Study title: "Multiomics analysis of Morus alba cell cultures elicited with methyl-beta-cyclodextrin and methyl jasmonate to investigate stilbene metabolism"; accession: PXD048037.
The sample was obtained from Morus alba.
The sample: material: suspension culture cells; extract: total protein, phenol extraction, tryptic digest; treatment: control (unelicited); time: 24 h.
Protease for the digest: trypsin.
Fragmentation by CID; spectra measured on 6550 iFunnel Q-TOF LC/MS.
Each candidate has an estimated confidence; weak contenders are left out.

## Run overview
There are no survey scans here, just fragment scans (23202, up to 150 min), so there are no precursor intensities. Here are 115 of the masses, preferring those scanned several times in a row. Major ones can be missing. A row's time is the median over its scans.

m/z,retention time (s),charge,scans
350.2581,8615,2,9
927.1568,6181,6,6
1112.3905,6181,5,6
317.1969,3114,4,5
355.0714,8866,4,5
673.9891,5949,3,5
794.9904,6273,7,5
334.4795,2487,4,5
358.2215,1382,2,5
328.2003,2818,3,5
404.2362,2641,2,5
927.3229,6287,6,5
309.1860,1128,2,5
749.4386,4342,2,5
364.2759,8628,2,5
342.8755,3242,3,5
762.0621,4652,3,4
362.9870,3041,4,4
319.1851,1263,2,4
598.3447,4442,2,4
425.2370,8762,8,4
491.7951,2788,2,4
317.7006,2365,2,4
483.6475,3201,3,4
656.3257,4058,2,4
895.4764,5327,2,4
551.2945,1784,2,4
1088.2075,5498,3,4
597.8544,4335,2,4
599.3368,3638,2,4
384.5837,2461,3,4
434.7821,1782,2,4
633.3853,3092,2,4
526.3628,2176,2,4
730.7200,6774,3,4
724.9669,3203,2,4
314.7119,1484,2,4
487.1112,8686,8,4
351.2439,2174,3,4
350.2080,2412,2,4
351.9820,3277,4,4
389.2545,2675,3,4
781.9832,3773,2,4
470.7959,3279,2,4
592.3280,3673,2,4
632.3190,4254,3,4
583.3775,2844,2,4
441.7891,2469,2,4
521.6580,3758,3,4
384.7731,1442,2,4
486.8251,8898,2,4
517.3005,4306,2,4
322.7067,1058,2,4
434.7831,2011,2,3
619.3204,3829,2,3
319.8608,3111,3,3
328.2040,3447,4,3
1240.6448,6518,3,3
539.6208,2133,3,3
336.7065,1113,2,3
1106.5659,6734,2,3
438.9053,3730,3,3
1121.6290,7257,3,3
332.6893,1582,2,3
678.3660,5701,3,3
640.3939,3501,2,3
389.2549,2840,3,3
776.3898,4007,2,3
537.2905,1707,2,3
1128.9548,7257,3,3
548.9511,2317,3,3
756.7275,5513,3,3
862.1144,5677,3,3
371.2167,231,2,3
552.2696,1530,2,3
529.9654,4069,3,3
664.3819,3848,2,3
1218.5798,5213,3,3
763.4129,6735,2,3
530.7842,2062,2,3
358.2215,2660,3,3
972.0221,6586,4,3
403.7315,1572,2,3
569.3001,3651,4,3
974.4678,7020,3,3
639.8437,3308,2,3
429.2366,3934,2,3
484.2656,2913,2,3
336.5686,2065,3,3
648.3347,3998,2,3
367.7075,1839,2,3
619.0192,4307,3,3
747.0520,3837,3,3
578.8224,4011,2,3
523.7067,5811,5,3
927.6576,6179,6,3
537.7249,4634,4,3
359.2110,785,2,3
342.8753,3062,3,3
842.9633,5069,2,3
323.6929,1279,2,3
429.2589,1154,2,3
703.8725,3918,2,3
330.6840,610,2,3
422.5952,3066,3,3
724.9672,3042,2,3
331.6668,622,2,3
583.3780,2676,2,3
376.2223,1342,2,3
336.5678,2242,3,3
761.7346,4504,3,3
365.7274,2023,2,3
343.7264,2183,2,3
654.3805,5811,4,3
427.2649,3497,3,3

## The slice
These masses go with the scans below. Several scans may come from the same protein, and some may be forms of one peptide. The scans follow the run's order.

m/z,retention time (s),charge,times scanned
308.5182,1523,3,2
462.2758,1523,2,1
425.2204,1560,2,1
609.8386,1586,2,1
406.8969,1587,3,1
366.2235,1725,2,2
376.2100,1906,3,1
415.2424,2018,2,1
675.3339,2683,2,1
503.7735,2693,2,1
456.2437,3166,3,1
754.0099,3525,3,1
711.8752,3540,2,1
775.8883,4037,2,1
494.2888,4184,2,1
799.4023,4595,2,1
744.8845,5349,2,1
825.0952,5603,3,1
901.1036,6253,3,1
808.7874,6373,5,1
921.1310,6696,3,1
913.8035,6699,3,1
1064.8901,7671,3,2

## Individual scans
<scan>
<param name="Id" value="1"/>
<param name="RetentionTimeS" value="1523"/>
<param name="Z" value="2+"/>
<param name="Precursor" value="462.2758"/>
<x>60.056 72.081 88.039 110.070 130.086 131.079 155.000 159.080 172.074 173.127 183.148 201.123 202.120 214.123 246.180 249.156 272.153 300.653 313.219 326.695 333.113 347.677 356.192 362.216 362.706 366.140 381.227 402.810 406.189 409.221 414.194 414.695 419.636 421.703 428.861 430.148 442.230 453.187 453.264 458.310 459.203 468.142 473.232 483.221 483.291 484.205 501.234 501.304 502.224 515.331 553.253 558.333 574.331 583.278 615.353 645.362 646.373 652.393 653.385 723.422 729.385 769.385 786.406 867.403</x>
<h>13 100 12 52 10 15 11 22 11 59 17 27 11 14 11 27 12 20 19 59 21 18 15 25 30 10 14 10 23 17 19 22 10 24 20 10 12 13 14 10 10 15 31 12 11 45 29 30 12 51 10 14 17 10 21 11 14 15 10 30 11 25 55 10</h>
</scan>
Assignments:
m/z 458.310: y4
m/z 515.331: y5
m/z 652.393: y6
m/z 326.695: y6^2
m/z 723.422: y7
m/z 362.216: y7^2
m/z 201.123: b2
m/z 409.221: b4
m/z 173.127: a2
m/z 381.227: a4
m/z 453.264: precursor-18^2
m/z 110.070: H immonium
Top hit: SLAHGGLIR
Confidence: 0.95
Protein: 40S ribosomal protein S12 (L484_013506, W9R0I8, Morus notabilis)

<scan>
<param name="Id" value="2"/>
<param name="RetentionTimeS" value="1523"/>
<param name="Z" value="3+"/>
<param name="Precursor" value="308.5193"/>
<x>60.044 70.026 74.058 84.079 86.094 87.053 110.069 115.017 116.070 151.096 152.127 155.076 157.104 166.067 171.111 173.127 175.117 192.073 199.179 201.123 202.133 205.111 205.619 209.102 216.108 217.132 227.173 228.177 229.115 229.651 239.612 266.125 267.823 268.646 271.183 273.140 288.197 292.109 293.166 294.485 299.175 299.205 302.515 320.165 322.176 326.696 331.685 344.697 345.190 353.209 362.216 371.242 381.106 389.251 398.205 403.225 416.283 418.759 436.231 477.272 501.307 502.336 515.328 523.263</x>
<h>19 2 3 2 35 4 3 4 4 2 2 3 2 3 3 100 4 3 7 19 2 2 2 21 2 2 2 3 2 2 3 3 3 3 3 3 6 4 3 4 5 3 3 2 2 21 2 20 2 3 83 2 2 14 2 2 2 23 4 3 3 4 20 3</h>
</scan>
The same neutral mass as scan 1, in a different charge state and at about the same time. Shared peaks include that scan's b2, y5, y6^2 and y7^2.
Assignments:
m/z 175.117: y1
m/z 515.328: y5
m/z 326.696: y6^2
m/z 362.216: y7^2
m/z 418.759: y8^2
m/z 201.123: b2
m/z 205.111: b4^2
m/z 523.263: b6
m/z 60.044: a1
m/z 173.127: a2
m/z 302.515: precursor-18^3
m/z 171.111: internal GL
m/z 199.179: internal LI-28
m/z 209.102: internal AH
m/z 227.173: internal LI
m/z 266.125: internal AHG
m/z 86.094: L/I immonium
m/z 110.069: H immonium
Top hit: SLAHGGLIR
Confidence: 0.99
Protein: 40S ribosomal protein S12 (L484_013506, W9R0I8, Morus notabilis)

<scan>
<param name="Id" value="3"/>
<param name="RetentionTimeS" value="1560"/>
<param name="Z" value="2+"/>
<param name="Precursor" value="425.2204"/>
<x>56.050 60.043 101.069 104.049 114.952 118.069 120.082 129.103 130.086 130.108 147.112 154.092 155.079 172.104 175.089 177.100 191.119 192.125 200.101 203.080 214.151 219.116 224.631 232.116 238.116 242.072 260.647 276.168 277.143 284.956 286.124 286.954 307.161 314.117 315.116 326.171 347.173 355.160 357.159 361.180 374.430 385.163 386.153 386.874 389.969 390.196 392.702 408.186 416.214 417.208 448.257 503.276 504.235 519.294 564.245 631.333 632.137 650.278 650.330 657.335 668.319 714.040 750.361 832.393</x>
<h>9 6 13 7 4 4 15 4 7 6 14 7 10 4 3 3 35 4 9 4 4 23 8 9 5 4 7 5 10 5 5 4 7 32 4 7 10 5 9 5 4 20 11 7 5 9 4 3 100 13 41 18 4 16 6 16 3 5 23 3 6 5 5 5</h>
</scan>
Assignments:
m/z 147.112: y1
m/z 448.257: y4
m/z 224.631: y4^2
m/z 519.294: y5
m/z 650.330: y6
m/z 200.101: b2
m/z 129.103: y1-18
m/z 130.086: y1-17
m/z 276.168: y2-18
m/z 314.117: b3-17
m/z 416.214: precursor-18^2
m/z 357.159: internal MAPG
m/z 120.082: F immonium
Top hit: QAMAPGFK
Confidence: 0.95
Protein: Serine hydroxymethyltransferase (L484_026837, W9RUJ2, Morus notabilis)

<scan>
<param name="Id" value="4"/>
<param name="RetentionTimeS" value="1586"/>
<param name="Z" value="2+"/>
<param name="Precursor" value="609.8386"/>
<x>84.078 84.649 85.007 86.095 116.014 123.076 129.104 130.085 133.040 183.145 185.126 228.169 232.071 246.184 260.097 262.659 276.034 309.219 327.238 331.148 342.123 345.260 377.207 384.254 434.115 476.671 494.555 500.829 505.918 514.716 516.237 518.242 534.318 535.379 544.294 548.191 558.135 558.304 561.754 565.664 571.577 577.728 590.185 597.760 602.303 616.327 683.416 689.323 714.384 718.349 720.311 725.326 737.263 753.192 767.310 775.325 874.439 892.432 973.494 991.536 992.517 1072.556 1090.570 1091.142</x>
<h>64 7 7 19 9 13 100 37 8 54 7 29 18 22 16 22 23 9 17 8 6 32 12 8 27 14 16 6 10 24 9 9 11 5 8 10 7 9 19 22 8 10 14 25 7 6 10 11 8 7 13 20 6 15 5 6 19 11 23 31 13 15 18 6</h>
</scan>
Assignments:
m/z 246.184: y2
m/z 892.432: y8
m/z 1090.570: y10
m/z 228.169: b2
m/z 327.238: b3
m/z 384.254: b4
m/z 544.294: b5
m/z 874.439: b8
m/z 973.494: b9
m/z 1072.556: b10
m/z 130.085: y1-17
Top hit: KVVGC(cam)AC(cam)VVVK
Confidence: 0.99
Protein: 40S ribosomal protein S12 (L484_013506, W9R0I8, Morus notabilis)

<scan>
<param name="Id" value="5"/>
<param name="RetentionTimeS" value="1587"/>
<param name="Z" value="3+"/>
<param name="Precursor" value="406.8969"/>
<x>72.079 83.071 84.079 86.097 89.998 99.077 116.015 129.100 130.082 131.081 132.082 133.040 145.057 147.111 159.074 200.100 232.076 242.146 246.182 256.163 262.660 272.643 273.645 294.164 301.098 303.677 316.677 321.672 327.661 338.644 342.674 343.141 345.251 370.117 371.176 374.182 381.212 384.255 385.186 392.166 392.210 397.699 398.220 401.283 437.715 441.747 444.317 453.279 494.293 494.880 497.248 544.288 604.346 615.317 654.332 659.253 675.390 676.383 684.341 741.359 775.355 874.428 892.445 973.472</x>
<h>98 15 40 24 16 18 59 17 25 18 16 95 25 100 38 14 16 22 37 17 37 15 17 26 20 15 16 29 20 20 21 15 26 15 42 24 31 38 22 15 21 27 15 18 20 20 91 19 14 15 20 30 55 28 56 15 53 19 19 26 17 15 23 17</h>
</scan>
The same neutral mass as scan 4, in a different charge state and at about the same time. Shared peaks include that scan's b4, b5, b8, y2 and y8.
Assignments:
m/z 147.111: y1
m/z 246.182: y2
m/z 345.251: y3
m/z 444.317: y4
m/z 604.346: y5
m/z 675.390: y6
m/z 892.445: y8
m/z 384.255: b4
m/z 544.288: b5
m/z 615.317: b6
m/z 775.355: b7
m/z 874.428: b8
m/z 437.715: b8^2
m/z 294.164: y5-17^2
m/z 256.163: internal VVG
m/z 72.079: V immonium
m/z 84.079: K-17 immonium
Top hit: KVVGC(cam)AC(cam)VVVK
Confidence: 0.99
Protein: 40S ribosomal protein S12 (L484_013506, W9R0I8, Morus notabilis)

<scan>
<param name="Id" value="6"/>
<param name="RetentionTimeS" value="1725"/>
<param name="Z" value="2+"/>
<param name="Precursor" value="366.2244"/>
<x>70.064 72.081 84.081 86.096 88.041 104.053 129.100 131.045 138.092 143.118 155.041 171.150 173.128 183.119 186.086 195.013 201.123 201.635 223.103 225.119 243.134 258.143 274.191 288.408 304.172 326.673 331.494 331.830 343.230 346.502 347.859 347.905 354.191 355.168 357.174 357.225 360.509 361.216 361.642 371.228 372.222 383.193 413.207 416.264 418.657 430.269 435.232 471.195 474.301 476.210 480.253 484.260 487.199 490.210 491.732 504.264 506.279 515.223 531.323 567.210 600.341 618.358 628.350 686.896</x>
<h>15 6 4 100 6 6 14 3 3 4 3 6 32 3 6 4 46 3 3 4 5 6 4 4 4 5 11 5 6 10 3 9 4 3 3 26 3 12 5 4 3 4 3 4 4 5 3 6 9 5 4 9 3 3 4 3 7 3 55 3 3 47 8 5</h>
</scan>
Assignments:
m/z 274.191: y2
m/z 361.216: y3
m/z 474.301: y4
m/z 531.323: y5
m/z 618.358: y6
m/z 201.123: b2
m/z 258.143: b3
m/z 371.228: b4
m/z 600.341: y6-18
m/z 173.128: a2
m/z 343.230: a4
m/z 357.225: precursor-18^2
m/z 72.081: V immonium
m/z 86.096: L/I immonium
Top hit: LSGLSVR
Confidence: 0.95
Protein: Ureidoglycolate hydrolase (L484_016363, W9QEA9, Morus notabilis)

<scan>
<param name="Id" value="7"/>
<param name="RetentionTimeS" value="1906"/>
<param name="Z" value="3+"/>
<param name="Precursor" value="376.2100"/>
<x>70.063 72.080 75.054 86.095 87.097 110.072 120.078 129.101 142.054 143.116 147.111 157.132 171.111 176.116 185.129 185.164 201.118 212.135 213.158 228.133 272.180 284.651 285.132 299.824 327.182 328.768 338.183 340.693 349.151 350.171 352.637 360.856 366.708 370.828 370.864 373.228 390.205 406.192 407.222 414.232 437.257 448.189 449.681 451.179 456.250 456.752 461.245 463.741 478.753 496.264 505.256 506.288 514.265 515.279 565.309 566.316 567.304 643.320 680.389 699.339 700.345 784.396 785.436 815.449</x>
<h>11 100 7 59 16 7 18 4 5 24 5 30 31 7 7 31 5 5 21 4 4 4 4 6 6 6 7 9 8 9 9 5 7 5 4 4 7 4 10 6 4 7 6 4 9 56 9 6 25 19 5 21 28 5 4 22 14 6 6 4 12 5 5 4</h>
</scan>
Assignments:
m/z 496.264: y4
m/z 567.304: y5
m/z 680.389: y6
m/z 340.693: y6^2
m/z 414.232: y7^2
m/z 478.753: y8^2
m/z 514.265: y9^2
m/z 171.111: b2
m/z 505.256: y9-18^2
m/z 143.116: a2
m/z 185.129: internal LA
m/z 390.205: internal EFL
m/z 461.245: internal AEFL
m/z 70.063: P immonium
m/z 72.080: V immonium
m/z 86.095: L/I immonium
m/z 110.072: H immonium
m/z 120.078: F immonium
Top hit: VAEFLASHPR
Confidence: 0.90
Protein: Cystathionine beta-lyase, chloroplastic (L484_001123, W9RN09, Morus notabilis)

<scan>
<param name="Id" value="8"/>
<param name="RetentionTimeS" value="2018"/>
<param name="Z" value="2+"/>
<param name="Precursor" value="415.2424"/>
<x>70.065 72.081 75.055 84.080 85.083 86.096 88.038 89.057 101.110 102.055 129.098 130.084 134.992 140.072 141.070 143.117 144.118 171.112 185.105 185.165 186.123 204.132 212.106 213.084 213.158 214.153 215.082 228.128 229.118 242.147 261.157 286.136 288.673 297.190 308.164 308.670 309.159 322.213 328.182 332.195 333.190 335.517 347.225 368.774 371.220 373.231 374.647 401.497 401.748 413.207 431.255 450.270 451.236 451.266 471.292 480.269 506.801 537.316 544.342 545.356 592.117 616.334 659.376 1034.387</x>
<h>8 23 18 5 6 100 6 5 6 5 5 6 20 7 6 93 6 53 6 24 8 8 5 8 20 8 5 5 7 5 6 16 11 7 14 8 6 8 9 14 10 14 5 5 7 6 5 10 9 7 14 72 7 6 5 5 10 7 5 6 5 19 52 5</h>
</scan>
Assignments:
m/z 204.132: y2
m/z 261.157: y3
m/z 332.195: y4
m/z 431.255: y5
m/z 544.342: y6
m/z 659.376: y7
m/z 171.112: b2
m/z 286.136: b3
m/z 130.084: y1-17
m/z 186.123: y2-18
m/z 480.269: b5-18
m/z 143.117: a2
m/z 185.165: internal LV-28
m/z 213.158: internal LV
m/z 229.118: internal ID
m/z 328.182: internal DLV
m/z 72.081: V immonium
m/z 84.080: K-17 immonium
m/z 86.096: L/I immonium
m/z 88.038: D immonium
Top hit: GIDLVAGGK
Confidence: 0.70
Competing matches: GIDIVAGGK, probability 0.25
Protein: 60S ribosomal protein L18-2 (L484_001132, W9RVZ7, Morus notabilis)

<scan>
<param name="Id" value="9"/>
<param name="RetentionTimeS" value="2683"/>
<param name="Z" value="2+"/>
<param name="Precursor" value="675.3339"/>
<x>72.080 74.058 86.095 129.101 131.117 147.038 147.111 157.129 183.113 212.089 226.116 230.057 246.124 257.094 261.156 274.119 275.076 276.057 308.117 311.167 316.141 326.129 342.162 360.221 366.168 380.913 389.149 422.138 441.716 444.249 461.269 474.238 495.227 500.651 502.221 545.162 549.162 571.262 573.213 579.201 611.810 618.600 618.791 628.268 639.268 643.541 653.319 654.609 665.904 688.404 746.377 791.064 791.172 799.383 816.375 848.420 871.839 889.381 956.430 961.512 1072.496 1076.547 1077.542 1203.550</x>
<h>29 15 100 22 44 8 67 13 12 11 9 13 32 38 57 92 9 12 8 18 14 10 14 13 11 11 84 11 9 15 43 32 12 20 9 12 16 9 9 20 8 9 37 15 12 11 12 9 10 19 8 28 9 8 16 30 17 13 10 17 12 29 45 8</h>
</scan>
Assignments:
m/z 147.111: y1
m/z 261.156: y2
m/z 360.221: y3
m/z 461.269: y4
m/z 688.404: y6
m/z 848.420: y7
m/z 961.512: y8
m/z 1076.547: y9
m/z 618.791: y10^2
m/z 274.119: b2
m/z 389.149: b3
m/z 889.381: b7
m/z 1203.550: b10
m/z 129.101: y1-18
m/z 444.249: y4-17
m/z 1072.496: b9-17
m/z 246.124: a2
m/z 72.080: V immonium
m/z 86.095: L/I immonium
Top hit: LC(cam)DLC(cam)NITVNK
Confidence: 0.99
Protein: Serine hydroxymethyltransferase (L484_026837, W9RUJ2, Morus notabilis)

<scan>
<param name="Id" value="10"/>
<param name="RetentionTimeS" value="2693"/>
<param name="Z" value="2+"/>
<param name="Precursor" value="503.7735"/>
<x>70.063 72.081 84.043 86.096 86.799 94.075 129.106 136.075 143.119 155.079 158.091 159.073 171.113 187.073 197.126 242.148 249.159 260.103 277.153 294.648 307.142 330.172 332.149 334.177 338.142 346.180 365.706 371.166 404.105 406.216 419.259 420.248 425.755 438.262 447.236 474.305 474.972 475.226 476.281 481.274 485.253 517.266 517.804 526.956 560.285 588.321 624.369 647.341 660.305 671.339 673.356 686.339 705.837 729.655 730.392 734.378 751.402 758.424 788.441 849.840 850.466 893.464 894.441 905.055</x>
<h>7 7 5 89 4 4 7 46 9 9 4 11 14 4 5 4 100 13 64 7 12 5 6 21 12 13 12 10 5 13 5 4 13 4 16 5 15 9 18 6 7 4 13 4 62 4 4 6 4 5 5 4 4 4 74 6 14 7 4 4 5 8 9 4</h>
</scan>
Assignments:
m/z 307.142: y2
m/z 406.216: y3
m/z 560.285: y5
m/z 730.392: y7
m/z 365.706: y7^2
m/z 893.464: y8
m/z 447.236: y8^2
m/z 277.153: b2
m/z 334.177: b3
m/z 485.253: y4-18
m/z 249.159: a2
m/z 143.119: internal GL-28
m/z 171.113: internal GL
m/z 70.063: P immonium
m/z 72.081: V immonium
m/z 86.096: L/I immonium
m/z 136.075: Y immonium
Top hit: LYGLGPVC(cam)K
Confidence: 0.95
Protein: Caffeic acid 3-O-methyltransferase (L484_002595, W9RKB7, Morus notabilis)

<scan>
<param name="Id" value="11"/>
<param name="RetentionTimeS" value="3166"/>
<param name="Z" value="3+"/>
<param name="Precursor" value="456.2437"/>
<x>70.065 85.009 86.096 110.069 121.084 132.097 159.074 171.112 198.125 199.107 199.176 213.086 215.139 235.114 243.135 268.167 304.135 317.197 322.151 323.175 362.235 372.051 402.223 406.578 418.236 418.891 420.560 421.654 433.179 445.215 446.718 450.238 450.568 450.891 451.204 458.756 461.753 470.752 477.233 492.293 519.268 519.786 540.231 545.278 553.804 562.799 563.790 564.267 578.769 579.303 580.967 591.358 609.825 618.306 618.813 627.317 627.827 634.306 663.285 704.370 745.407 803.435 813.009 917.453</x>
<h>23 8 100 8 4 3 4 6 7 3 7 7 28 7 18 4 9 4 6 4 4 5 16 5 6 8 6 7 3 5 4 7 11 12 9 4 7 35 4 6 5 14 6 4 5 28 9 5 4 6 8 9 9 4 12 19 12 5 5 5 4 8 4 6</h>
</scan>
Assignments:
m/z 492.293: y4
m/z 591.358: y5
m/z 803.435: y7
m/z 402.223: y7^2
m/z 470.752: y8^2
m/z 562.799: y10^2
m/z 627.317: y11^2
m/z 243.135: b2
m/z 564.267: b5
m/z 461.753: y8-18^2
m/z 618.306: y11-18^2
m/z 618.813: y11-17^2
m/z 215.139: a2
m/z 450.238: precursor-18^3
m/z 450.568: precursor-17^3
m/z 171.112: internal GL
m/z 213.086: internal PD
m/z 322.151: internal SPH
m/z 70.065: P immonium
m/z 86.096: L/I immonium
m/z 110.069: H immonium
Top hit: LESPHPDVGLFR
Confidence: 0.99
Protein: Protein TolB (L484_023906, W9RDL6, Morus notabilis)

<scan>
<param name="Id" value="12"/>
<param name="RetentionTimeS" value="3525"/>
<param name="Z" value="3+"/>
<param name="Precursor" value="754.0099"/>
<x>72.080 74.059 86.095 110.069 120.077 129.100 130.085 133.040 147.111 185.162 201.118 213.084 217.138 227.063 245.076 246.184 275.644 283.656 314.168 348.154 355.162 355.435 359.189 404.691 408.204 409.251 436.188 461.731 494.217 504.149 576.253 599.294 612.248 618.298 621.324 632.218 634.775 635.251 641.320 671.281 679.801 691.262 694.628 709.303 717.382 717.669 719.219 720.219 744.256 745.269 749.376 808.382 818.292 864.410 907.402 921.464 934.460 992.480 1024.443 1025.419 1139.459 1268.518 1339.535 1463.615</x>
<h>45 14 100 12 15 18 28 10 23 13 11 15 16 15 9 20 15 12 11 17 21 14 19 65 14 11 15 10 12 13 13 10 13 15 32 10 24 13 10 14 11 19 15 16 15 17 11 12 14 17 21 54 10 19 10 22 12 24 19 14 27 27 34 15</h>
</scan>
Assignments:
m/z 147.111: y1
m/z 74.059: y1^2
m/z 246.184: y2
m/z 409.251: y3
m/z 621.324: y5
m/z 749.376: y6
m/z 864.410: y7
m/z 1024.443: y8
m/z 1139.459: y9
m/z 1268.518: y10
m/z 1339.535: y11
m/z 436.188: b4
m/z 709.303: b6
m/z 355.162: b6^2
m/z 808.382: b7
m/z 404.691: b7^2
m/z 921.464: b8
m/z 992.480: b9
m/z 129.100: y1-18
m/z 130.085: y1-17
m/z 245.076: internal ED
m/z 314.168: internal LAE
m/z 72.080: V immonium
m/z 86.095: L/I immonium
m/z 110.069: H immonium
Top hit: (fo)-HAAQLC(cam)VLAEDC(cam)DQPDYVK
Confidence: 0.75
Protein: 40S ribosomal protein S12 (L484_013506, W9R0I8, Morus notabilis), if the peptide is right

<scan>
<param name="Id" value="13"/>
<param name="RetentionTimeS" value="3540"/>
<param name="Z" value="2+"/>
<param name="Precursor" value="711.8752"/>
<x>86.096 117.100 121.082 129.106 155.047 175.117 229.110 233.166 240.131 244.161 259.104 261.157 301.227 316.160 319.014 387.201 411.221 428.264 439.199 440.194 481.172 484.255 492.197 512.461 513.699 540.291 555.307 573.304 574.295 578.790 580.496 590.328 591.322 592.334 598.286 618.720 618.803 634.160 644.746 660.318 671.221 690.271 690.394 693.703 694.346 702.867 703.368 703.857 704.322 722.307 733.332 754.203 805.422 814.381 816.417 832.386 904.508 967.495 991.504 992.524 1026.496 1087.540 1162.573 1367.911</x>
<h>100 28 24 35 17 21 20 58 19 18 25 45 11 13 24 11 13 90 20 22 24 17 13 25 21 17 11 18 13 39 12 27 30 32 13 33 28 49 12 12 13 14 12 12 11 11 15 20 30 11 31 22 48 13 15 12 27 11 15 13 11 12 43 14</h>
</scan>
Assignments:
m/z 175.117: y1
m/z 428.264: y4
m/z 591.322: y5
m/z 690.394: y6
m/z 805.422: y7
m/z 991.504: y9
m/z 1162.573: y11
m/z 261.157: b2
m/z 733.332: b7
m/z 574.295: y5-17
m/z 1087.540: y10-18
m/z 233.166: a2
m/z 702.867: precursor-18^2
m/z 703.368: precursor-17^2
m/z 259.104: internal GNS
m/z 86.096: L/I immonium
Top hit: FLGNSVDVYPVGR
Confidence: 0.99
Protein: Oxysterol-binding protein-related protein (ORP, A0A075M309, Morus alba)

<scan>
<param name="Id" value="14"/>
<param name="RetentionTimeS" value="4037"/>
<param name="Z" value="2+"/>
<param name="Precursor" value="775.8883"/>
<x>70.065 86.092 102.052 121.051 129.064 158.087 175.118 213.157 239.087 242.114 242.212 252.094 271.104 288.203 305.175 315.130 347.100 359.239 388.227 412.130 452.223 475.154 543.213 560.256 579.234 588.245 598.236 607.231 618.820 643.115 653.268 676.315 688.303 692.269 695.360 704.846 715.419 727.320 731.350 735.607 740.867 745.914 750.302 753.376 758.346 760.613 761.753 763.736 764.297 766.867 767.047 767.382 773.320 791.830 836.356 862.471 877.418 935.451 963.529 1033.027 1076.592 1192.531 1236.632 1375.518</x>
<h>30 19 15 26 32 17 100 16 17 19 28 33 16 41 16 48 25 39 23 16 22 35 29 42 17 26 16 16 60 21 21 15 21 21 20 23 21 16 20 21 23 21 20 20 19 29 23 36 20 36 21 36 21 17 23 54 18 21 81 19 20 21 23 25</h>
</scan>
Assignments:
m/z 175.118: y1
m/z 288.203: y2
m/z 359.239: y3
m/z 715.419: y6
m/z 862.471: y7
m/z 963.529: y8
m/z 1076.592: y9
m/z 1236.632: y10
m/z 618.820: y10^2
m/z 129.064: b2
m/z 315.130: b4
m/z 475.154: b5
m/z 588.245: b6
m/z 836.356: b8
m/z 1192.531: b11
m/z 731.350: y13-18^2
m/z 766.867: precursor-18^2
m/z 767.382: precursor-17^2
m/z 347.100: internal GEC(cam)
Top hit: AGGEC(cam)LTFDQLALR
Confidence: 0.99
Protein: a variant or close relative of 60S ribosomal protein L18-2 (L484_001132, W9RVZ7, Morus notabilis)

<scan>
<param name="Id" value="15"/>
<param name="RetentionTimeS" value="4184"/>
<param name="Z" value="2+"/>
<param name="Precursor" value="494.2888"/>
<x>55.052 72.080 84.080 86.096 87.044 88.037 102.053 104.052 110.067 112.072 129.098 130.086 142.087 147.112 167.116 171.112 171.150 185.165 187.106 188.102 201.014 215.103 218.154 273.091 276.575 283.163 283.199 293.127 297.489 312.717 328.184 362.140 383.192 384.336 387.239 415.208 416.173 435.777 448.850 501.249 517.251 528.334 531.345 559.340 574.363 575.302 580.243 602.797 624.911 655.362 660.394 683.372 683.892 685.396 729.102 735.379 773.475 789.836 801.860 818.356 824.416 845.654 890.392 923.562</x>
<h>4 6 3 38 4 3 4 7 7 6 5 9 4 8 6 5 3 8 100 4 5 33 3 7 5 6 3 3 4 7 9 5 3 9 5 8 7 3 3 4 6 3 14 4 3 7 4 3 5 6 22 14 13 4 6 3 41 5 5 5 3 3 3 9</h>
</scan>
Assignments:
m/z 147.112: y1
m/z 218.154: y2
m/z 531.345: y5
m/z 660.394: y6
m/z 773.475: y7
m/z 387.239: y7^2
m/z 215.103: b2
m/z 328.184: b3
m/z 130.086: y1-17
m/z 187.106: a2
m/z 72.080: V immonium
m/z 84.080: K-17 immonium
m/z 86.096: L/I immonium
m/z 88.037: D immonium
m/z 102.053: E immonium
Top hit: DVLESLLAK
Confidence: 0.95
Protein: Cystathionine beta-lyase, chloroplastic (L484_001123, W9RN09, Morus notabilis)

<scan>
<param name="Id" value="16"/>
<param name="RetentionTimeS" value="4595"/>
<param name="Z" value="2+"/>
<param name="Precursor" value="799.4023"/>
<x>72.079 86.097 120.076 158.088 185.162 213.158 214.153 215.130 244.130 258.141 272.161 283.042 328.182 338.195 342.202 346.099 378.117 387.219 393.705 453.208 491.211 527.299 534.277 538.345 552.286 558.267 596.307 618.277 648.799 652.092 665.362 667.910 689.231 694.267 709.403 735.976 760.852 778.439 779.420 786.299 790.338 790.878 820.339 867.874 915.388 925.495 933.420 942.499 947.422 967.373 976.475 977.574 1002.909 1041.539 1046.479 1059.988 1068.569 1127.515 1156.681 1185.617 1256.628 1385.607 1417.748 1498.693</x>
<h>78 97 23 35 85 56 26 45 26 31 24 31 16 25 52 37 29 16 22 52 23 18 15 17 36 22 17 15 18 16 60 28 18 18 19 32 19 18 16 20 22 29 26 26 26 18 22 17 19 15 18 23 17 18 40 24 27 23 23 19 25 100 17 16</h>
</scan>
Assignments:
m/z 453.208: y3
m/z 552.286: y4
m/z 665.362: y5
m/z 778.439: y6
m/z 1385.607: y11
m/z 1498.693: y12
m/z 213.158: b2
m/z 328.182: b3
m/z 820.339: b7
m/z 933.420: b8
m/z 534.277: y4-18
m/z 185.162: a2
m/z 790.878: precursor-17^2
m/z 491.211: internal DDFI
m/z 72.079: V immonium
m/z 86.097: L/I immonium
Top hit: VLDDDDFILVDRY
Confidence: 0.90
Protein: 4-hydroxy-tetrahydrodipicolinate synthase (L484_022449, W9QS36, Morus notabilis)

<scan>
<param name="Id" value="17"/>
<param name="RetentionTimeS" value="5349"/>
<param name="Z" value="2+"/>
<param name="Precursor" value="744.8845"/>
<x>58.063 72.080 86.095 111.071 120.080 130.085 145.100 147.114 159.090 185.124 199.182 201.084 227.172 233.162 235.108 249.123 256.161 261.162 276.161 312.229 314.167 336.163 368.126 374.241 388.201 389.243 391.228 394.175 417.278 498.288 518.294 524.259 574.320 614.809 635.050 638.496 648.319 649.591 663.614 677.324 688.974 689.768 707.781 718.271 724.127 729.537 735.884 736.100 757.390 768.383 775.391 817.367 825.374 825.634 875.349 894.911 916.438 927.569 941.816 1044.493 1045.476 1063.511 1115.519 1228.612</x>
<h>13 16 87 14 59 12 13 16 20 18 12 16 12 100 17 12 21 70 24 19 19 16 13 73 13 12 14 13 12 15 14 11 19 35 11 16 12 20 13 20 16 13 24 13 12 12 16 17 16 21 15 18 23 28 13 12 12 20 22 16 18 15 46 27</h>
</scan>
Assignments:
m/z 147.114: y1
m/z 276.161: y2
m/z 389.243: y3
m/z 768.383: y6
m/z 1044.493: y8
m/z 1115.519: y9
m/z 1228.612: y10
m/z 614.809: y10^2
m/z 261.162: b2
m/z 374.241: b3
m/z 574.320: b5
m/z 130.085: y1-17
m/z 233.162: a2
m/z 735.884: precursor-18^2
m/z 249.123: internal FT
m/z 86.095: L/I immonium
m/z 120.080: F immonium
Top hit: FLLAEFTYDLEK
Confidence: 0.99
Protein: SUN domain-containing protein (L484_012197, W9R9S3, Morus notabilis)

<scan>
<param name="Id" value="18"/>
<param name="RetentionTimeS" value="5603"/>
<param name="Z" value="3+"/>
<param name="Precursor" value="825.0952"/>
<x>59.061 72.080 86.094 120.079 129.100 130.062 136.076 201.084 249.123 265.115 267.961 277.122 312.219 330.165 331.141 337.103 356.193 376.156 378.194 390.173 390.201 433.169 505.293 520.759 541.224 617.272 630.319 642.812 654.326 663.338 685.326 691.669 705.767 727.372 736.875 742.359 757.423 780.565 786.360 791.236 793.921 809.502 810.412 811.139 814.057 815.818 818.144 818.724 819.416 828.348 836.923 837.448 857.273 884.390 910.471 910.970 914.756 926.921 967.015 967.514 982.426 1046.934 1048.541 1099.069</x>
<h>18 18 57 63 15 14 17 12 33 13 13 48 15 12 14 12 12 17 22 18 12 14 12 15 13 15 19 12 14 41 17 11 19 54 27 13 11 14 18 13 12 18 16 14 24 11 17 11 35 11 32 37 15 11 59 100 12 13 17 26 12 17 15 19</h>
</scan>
Assignments:
m/z 630.319: y6
m/z 727.372: y7
m/z 663.338: y12^2
m/z 736.875: y13^2
m/z 836.923: y15^2
m/z 910.471: y16^2
m/z 967.015: y17^2
m/z 1048.541: y18^2
m/z 1099.069: y19^2
m/z 277.122: b2
m/z 541.224: b4
m/z 654.326: b5
m/z 837.448: y8-18
m/z 249.123: a2
m/z 819.416: precursor-17^3
m/z 201.084: internal AE
m/z 86.094: L/I immonium
m/z 120.079: F immonium
m/z 136.076: Y immonium
m/z 910.970: y16^2+i
m/z 967.514: y17^2+i
Top hit: FETYLFSLFNENLKPGPTAER
Confidence: 0.90
Protein: glucan endo-1,3-beta-D-glucosidase (L484_000600, W9QMR0, Morus notabilis)

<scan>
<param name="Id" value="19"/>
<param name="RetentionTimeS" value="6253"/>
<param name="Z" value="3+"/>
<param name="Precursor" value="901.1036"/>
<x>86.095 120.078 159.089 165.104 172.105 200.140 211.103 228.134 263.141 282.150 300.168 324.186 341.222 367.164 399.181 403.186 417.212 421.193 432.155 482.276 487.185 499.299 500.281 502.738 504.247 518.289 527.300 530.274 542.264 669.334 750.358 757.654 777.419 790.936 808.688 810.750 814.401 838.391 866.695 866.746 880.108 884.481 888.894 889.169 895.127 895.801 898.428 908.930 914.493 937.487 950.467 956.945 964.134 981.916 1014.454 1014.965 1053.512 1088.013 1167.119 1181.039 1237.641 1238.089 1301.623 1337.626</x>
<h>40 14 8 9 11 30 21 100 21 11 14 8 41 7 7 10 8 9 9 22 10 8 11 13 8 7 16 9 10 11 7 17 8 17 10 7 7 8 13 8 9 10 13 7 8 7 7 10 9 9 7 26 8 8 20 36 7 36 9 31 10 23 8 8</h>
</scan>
Assignments:
m/z 417.212: y3
m/z 750.358: y5
m/z 950.467: y7
m/z 1337.626: y10
m/z 669.334: y10^2
m/z 956.945: y15^2
m/z 1014.454: y16^2
m/z 1088.013: y17^2
m/z 1181.039: y18^2
m/z 228.134: b2
m/z 341.222: b3
m/z 527.300: b4
m/z 324.186: b3-17
m/z 200.140: a2
m/z 499.299: a4
m/z 300.168: internal LW
m/z 86.095: L/I immonium
m/z 159.089: W immonium
m/z 1014.965: y16^2+i
Top hit: LNLWFDPTTEFHSYSIFWNQR
Confidence: 0.90
Protein: Xyloglucan endotransglucosylase/hydrolase (L484_018309, W9S2U9, Morus notabilis)

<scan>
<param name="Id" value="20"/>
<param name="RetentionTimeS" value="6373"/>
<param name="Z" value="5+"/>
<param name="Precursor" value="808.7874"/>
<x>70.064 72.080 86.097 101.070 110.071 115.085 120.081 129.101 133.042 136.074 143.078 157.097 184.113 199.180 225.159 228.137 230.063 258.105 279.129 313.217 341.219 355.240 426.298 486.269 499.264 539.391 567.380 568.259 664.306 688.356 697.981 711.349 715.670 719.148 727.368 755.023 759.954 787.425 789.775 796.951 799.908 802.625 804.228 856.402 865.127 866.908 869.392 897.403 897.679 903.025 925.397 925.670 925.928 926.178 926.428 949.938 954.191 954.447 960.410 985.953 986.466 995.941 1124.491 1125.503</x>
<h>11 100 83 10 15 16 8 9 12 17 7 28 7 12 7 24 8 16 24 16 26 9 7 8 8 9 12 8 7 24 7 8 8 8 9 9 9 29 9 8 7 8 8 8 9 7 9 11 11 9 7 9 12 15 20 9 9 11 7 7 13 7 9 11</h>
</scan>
Assignments:
m/z 486.269: y4
m/z 688.356: y6
m/z 787.425: y7
m/z 856.402: y14^2
m/z 960.410: y16^2
m/z 995.941: y17^2
m/z 664.306: y17^3
m/z 1124.491: y19^2
m/z 157.097: b2
m/z 228.137: b3
m/z 341.219: b4
m/z 567.380: b6
m/z 499.264: y9-18^2
m/z 129.101: a2
m/z 539.391: a6
m/z 70.064: P immonium
m/z 72.080: V immonium
m/z 86.097: L/I immonium
m/z 101.070: Q immonium
m/z 110.071: H immonium
m/z 120.081: F immonium
m/z 133.042: C(cam) immonium
m/z 136.074: Y immonium
Top hit: VGALLLC(cam)DMAHISGLVAAQEAADPFEYC(cam)DIVTTTTHK plus a sodium ion in place of a proton (+21.982 Da), site not determined
Confidence: 0.40
Protein: Serine hydroxymethyltransferase (L484_026837, W9RUJ2, Morus notabilis), if the peptide is right

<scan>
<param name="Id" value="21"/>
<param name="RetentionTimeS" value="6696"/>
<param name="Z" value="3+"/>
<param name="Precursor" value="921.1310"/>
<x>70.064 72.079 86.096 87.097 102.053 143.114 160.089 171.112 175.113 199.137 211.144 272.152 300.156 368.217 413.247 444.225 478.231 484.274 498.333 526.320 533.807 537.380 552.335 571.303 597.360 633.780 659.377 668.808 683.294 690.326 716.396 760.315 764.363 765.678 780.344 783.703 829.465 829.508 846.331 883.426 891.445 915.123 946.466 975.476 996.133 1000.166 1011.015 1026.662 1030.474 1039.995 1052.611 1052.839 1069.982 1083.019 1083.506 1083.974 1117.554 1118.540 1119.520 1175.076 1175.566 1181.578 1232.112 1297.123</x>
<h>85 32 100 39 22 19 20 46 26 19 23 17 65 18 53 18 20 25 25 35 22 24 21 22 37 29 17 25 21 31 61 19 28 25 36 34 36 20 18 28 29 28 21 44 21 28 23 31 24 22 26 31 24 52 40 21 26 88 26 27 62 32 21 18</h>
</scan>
Assignments:
m/z 659.377: y6
m/z 716.396: y7
m/z 829.465: y8
m/z 1083.019: y20^2
m/z 1118.540: y21^2
m/z 1175.076: y22^2
m/z 171.112: b2
m/z 300.156: b3
m/z 413.247: b4
m/z 526.320: b5
m/z 597.360: b6
m/z 1030.474: y19-18^2
m/z 498.333: a5
m/z 915.123: precursor-18^3
m/z 70.064: P immonium
m/z 72.079: V immonium
m/z 86.096: L/I immonium
Top hit: GIELIASENFTSFAVMEALGSPLTNK and a sodium ion in place of a proton (+21.982 Da), position not fixed by the fragments
Confidence: 0.40
Protein: Serine hydroxymethyltransferase (L484_026837, W9RUJ2, Morus notabilis), if the peptide is right

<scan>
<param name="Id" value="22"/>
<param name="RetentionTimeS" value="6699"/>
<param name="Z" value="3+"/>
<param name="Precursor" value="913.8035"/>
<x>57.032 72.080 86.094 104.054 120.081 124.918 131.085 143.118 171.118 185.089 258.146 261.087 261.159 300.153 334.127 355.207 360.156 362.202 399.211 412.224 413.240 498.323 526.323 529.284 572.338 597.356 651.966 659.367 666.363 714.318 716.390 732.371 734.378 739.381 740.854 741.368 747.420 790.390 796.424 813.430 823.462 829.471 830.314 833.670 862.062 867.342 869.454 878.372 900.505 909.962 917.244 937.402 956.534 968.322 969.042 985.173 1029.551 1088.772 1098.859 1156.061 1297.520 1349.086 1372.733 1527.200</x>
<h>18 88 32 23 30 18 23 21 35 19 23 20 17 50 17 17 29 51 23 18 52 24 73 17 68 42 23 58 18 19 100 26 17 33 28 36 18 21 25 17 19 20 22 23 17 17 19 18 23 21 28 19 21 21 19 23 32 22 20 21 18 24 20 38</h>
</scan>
Assignments:
m/z 261.159: y2
m/z 362.202: y3
m/z 572.338: y5
m/z 659.367: y6
m/z 716.390: y7
m/z 829.471: y8
m/z 900.505: y9
m/z 1029.551: y10
m/z 739.381: y14^2
m/z 300.153: b3
m/z 413.240: b4
m/z 526.323: b5
m/z 597.356: b6
m/z 813.430: b8
m/z 143.118: a2
m/z 498.323: a5
m/z 185.089: internal SP
m/z 258.146: internal LGS
m/z 261.087: internal ME
m/z 360.156: internal VME
m/z 72.080: V immonium
m/z 86.094: L/I immonium
m/z 104.054: M immonium
m/z 120.081: F immonium
Top hit: GIELIASENFTSFAVMEALGSPLTNK
Confidence: 0.99
Protein: Serine hydroxymethyltransferase (L484_026837, W9RUJ2, Morus notabilis)

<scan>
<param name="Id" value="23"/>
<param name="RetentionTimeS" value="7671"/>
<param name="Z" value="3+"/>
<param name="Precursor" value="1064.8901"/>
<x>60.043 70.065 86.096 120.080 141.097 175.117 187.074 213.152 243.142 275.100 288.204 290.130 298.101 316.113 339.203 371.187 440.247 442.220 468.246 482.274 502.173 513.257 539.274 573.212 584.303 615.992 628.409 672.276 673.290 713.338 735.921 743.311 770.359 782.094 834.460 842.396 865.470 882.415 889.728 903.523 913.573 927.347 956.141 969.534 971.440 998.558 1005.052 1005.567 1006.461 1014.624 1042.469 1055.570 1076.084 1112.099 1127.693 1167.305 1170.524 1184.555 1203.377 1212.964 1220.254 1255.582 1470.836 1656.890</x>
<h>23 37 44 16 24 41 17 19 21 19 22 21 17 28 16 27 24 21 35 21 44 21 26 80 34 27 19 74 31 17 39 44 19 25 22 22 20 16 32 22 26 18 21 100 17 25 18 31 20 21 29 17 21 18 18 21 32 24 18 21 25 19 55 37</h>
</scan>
Assignments:
m/z 175.117: y1
m/z 288.204: y2
m/z 628.409: y5
m/z 913.573: y8
m/z 1014.624: y9
m/z 1127.693: y10
m/z 1470.836: y13
m/z 735.921: y13^2
m/z 1656.890: y15
m/z 969.534: y18^2
m/z 1005.052: y19^2
m/z 1076.084: y21^2
m/z 187.074: b2
m/z 316.113: b3
m/z 502.173: b5
m/z 573.212: b6
m/z 672.276: b7
m/z 743.311: b8
m/z 842.396: b9
m/z 971.440: b10
m/z 1042.469: b11
m/z 1184.555: b13
m/z 1255.582: b14
m/z 298.101: b3-18
m/z 339.203: internal PALG
m/z 468.246: internal PALGE
m/z 60.043: S immonium
m/z 70.065: P immonium
m/z 86.096: L/I immonium
Top hit: (ac)-SGEEGAVAVEAAAAPALGEPMDITTALQLVLR
Confidence: 0.99
Protein: 40S ribosomal protein S12 (L484_013506, W9R0I8, Morus notabilis)

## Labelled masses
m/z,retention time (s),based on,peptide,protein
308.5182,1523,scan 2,SLAHGGLIR,40S ribosomal protein S12 (W9R0I8)
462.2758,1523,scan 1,SLAHGGLIR,40S ribosomal protein S12 (W9R0I8)
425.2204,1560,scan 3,QAMAPGFK,Serine hydroxymethyltransferase (W9RUJ2)
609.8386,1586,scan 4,KVVGC(cam)AC(cam)VVVK,40S ribosomal protein S12 (W9R0I8)
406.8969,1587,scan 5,KVVGC(cam)AC(cam)VVVK,40S ribosomal protein S12 (W9R0I8)
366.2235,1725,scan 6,LSGLSVR,Ureidoglycolate hydrolase (W9QEA9)
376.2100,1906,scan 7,VAEFLASHPR,"Cystathionine beta-lyase, chloroplastic (W9RN09)"
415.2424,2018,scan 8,GIDLVAGGK (I or L uncertain),60S ribosomal protein L18-2 (W9RVZ7)
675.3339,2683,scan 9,LC(cam)DLC(cam)NITVNK,Serine hydroxymethyltransferase (W9RUJ2)
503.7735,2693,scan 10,LYGLGPVC(cam)K,Caffeic acid 3-O-methyltransferase (W9RKB7)
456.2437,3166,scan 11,LESPHPDVGLFR,Protein TolB (W9RDL6)
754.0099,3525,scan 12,(fo)-HAAQLC(cam)VLAEDC(cam)DQPDYVK (uncertain),"40S ribosomal protein S12 (W9R0I8), if the peptide is right"
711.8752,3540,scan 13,FLGNSVDVYPVGR,ORP
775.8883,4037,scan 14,AGGEC(cam)LTFDQLALR,a variant or close relative of 60S ribosomal protein L18-2 (W9RVZ7)
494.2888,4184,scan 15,DVLESLLAK,"Cystathionine beta-lyase, chloroplastic (W9RN09)"
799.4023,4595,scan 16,VLDDDDFILVDRY,4-hydroxy-tetrahydrodipicolinate synthase (W9QS36)
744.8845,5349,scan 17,FLLAEFTYDLEK,SUN domain-containing protein (W9R9S3)
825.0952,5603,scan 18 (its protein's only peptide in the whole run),FETYLFSLFNENLKPGPTAER,"glucan endo-1,3-beta-D-glucosidase (W9QMR0) (rests on one peptide)"
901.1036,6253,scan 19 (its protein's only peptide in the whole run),LNLWFDPTTEFHSYSIFWNQR,Xyloglucan endotransglucosylase/hydrolase (W9S2U9) (rests on one peptide)
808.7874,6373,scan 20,VGALLLC(cam)DMAHISGLVAAQEAADPFEYC(cam)DIVTTTTHK + a sodium ion in place of a proton (+21.982 Da) (site open) (only a guess),"Serine hydroxymethyltransferase (W9RUJ2), if the peptide is right"
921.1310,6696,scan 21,GIELIASENFTSFAVMEALGSPLTNK with a sodium ion in place of a proton (+21.982 Da) (unlocalised) (only a guess),"Serine hydroxymethyltransferase (W9RUJ2), if the peptide is right"
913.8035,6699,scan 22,GIELIASENFTSFAVMEALGSPLTNK,Serine hydroxymethyltransferase (W9RUJ2)
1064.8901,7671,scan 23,(ac)-SGEEGAVAVEAAAAPALGEPMDITTALQLVLR,40S ribosomal protein S12 (W9R0I8)

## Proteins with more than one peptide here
- Scans 1, 2, 4, 5 and 23: 3 peptides of 40S ribosomal protein S12 (L484_013506, W9R0I8, Morus notabilis). These scans cover residues 2-33, 35-43 and 112-122 of its 141 residues. Scan 12 may belong here too.
- Scans 3, 9 and 22: 3 peptides of Serine hydroxymethyltransferase (L484_026837, W9RUJ2, Morus notabilis). These scans cover residues 33-58, 305-312 and 363-373 of its 471 residues. Scans 20 and 21 may belong here too.
- Scans 7 and 15: 2 peptides of Cystathionine beta-lyase, chloroplastic (L484_001123, W9RN09, Morus notabilis). These scans cover residues 135-143 and 341-350 of its 463 residues.
- Scans 8 and 14: 2 peptides of 60S ribosomal protein L18-2 (L484_001132, W9RVZ7, Morus notabilis) or of its close relatives.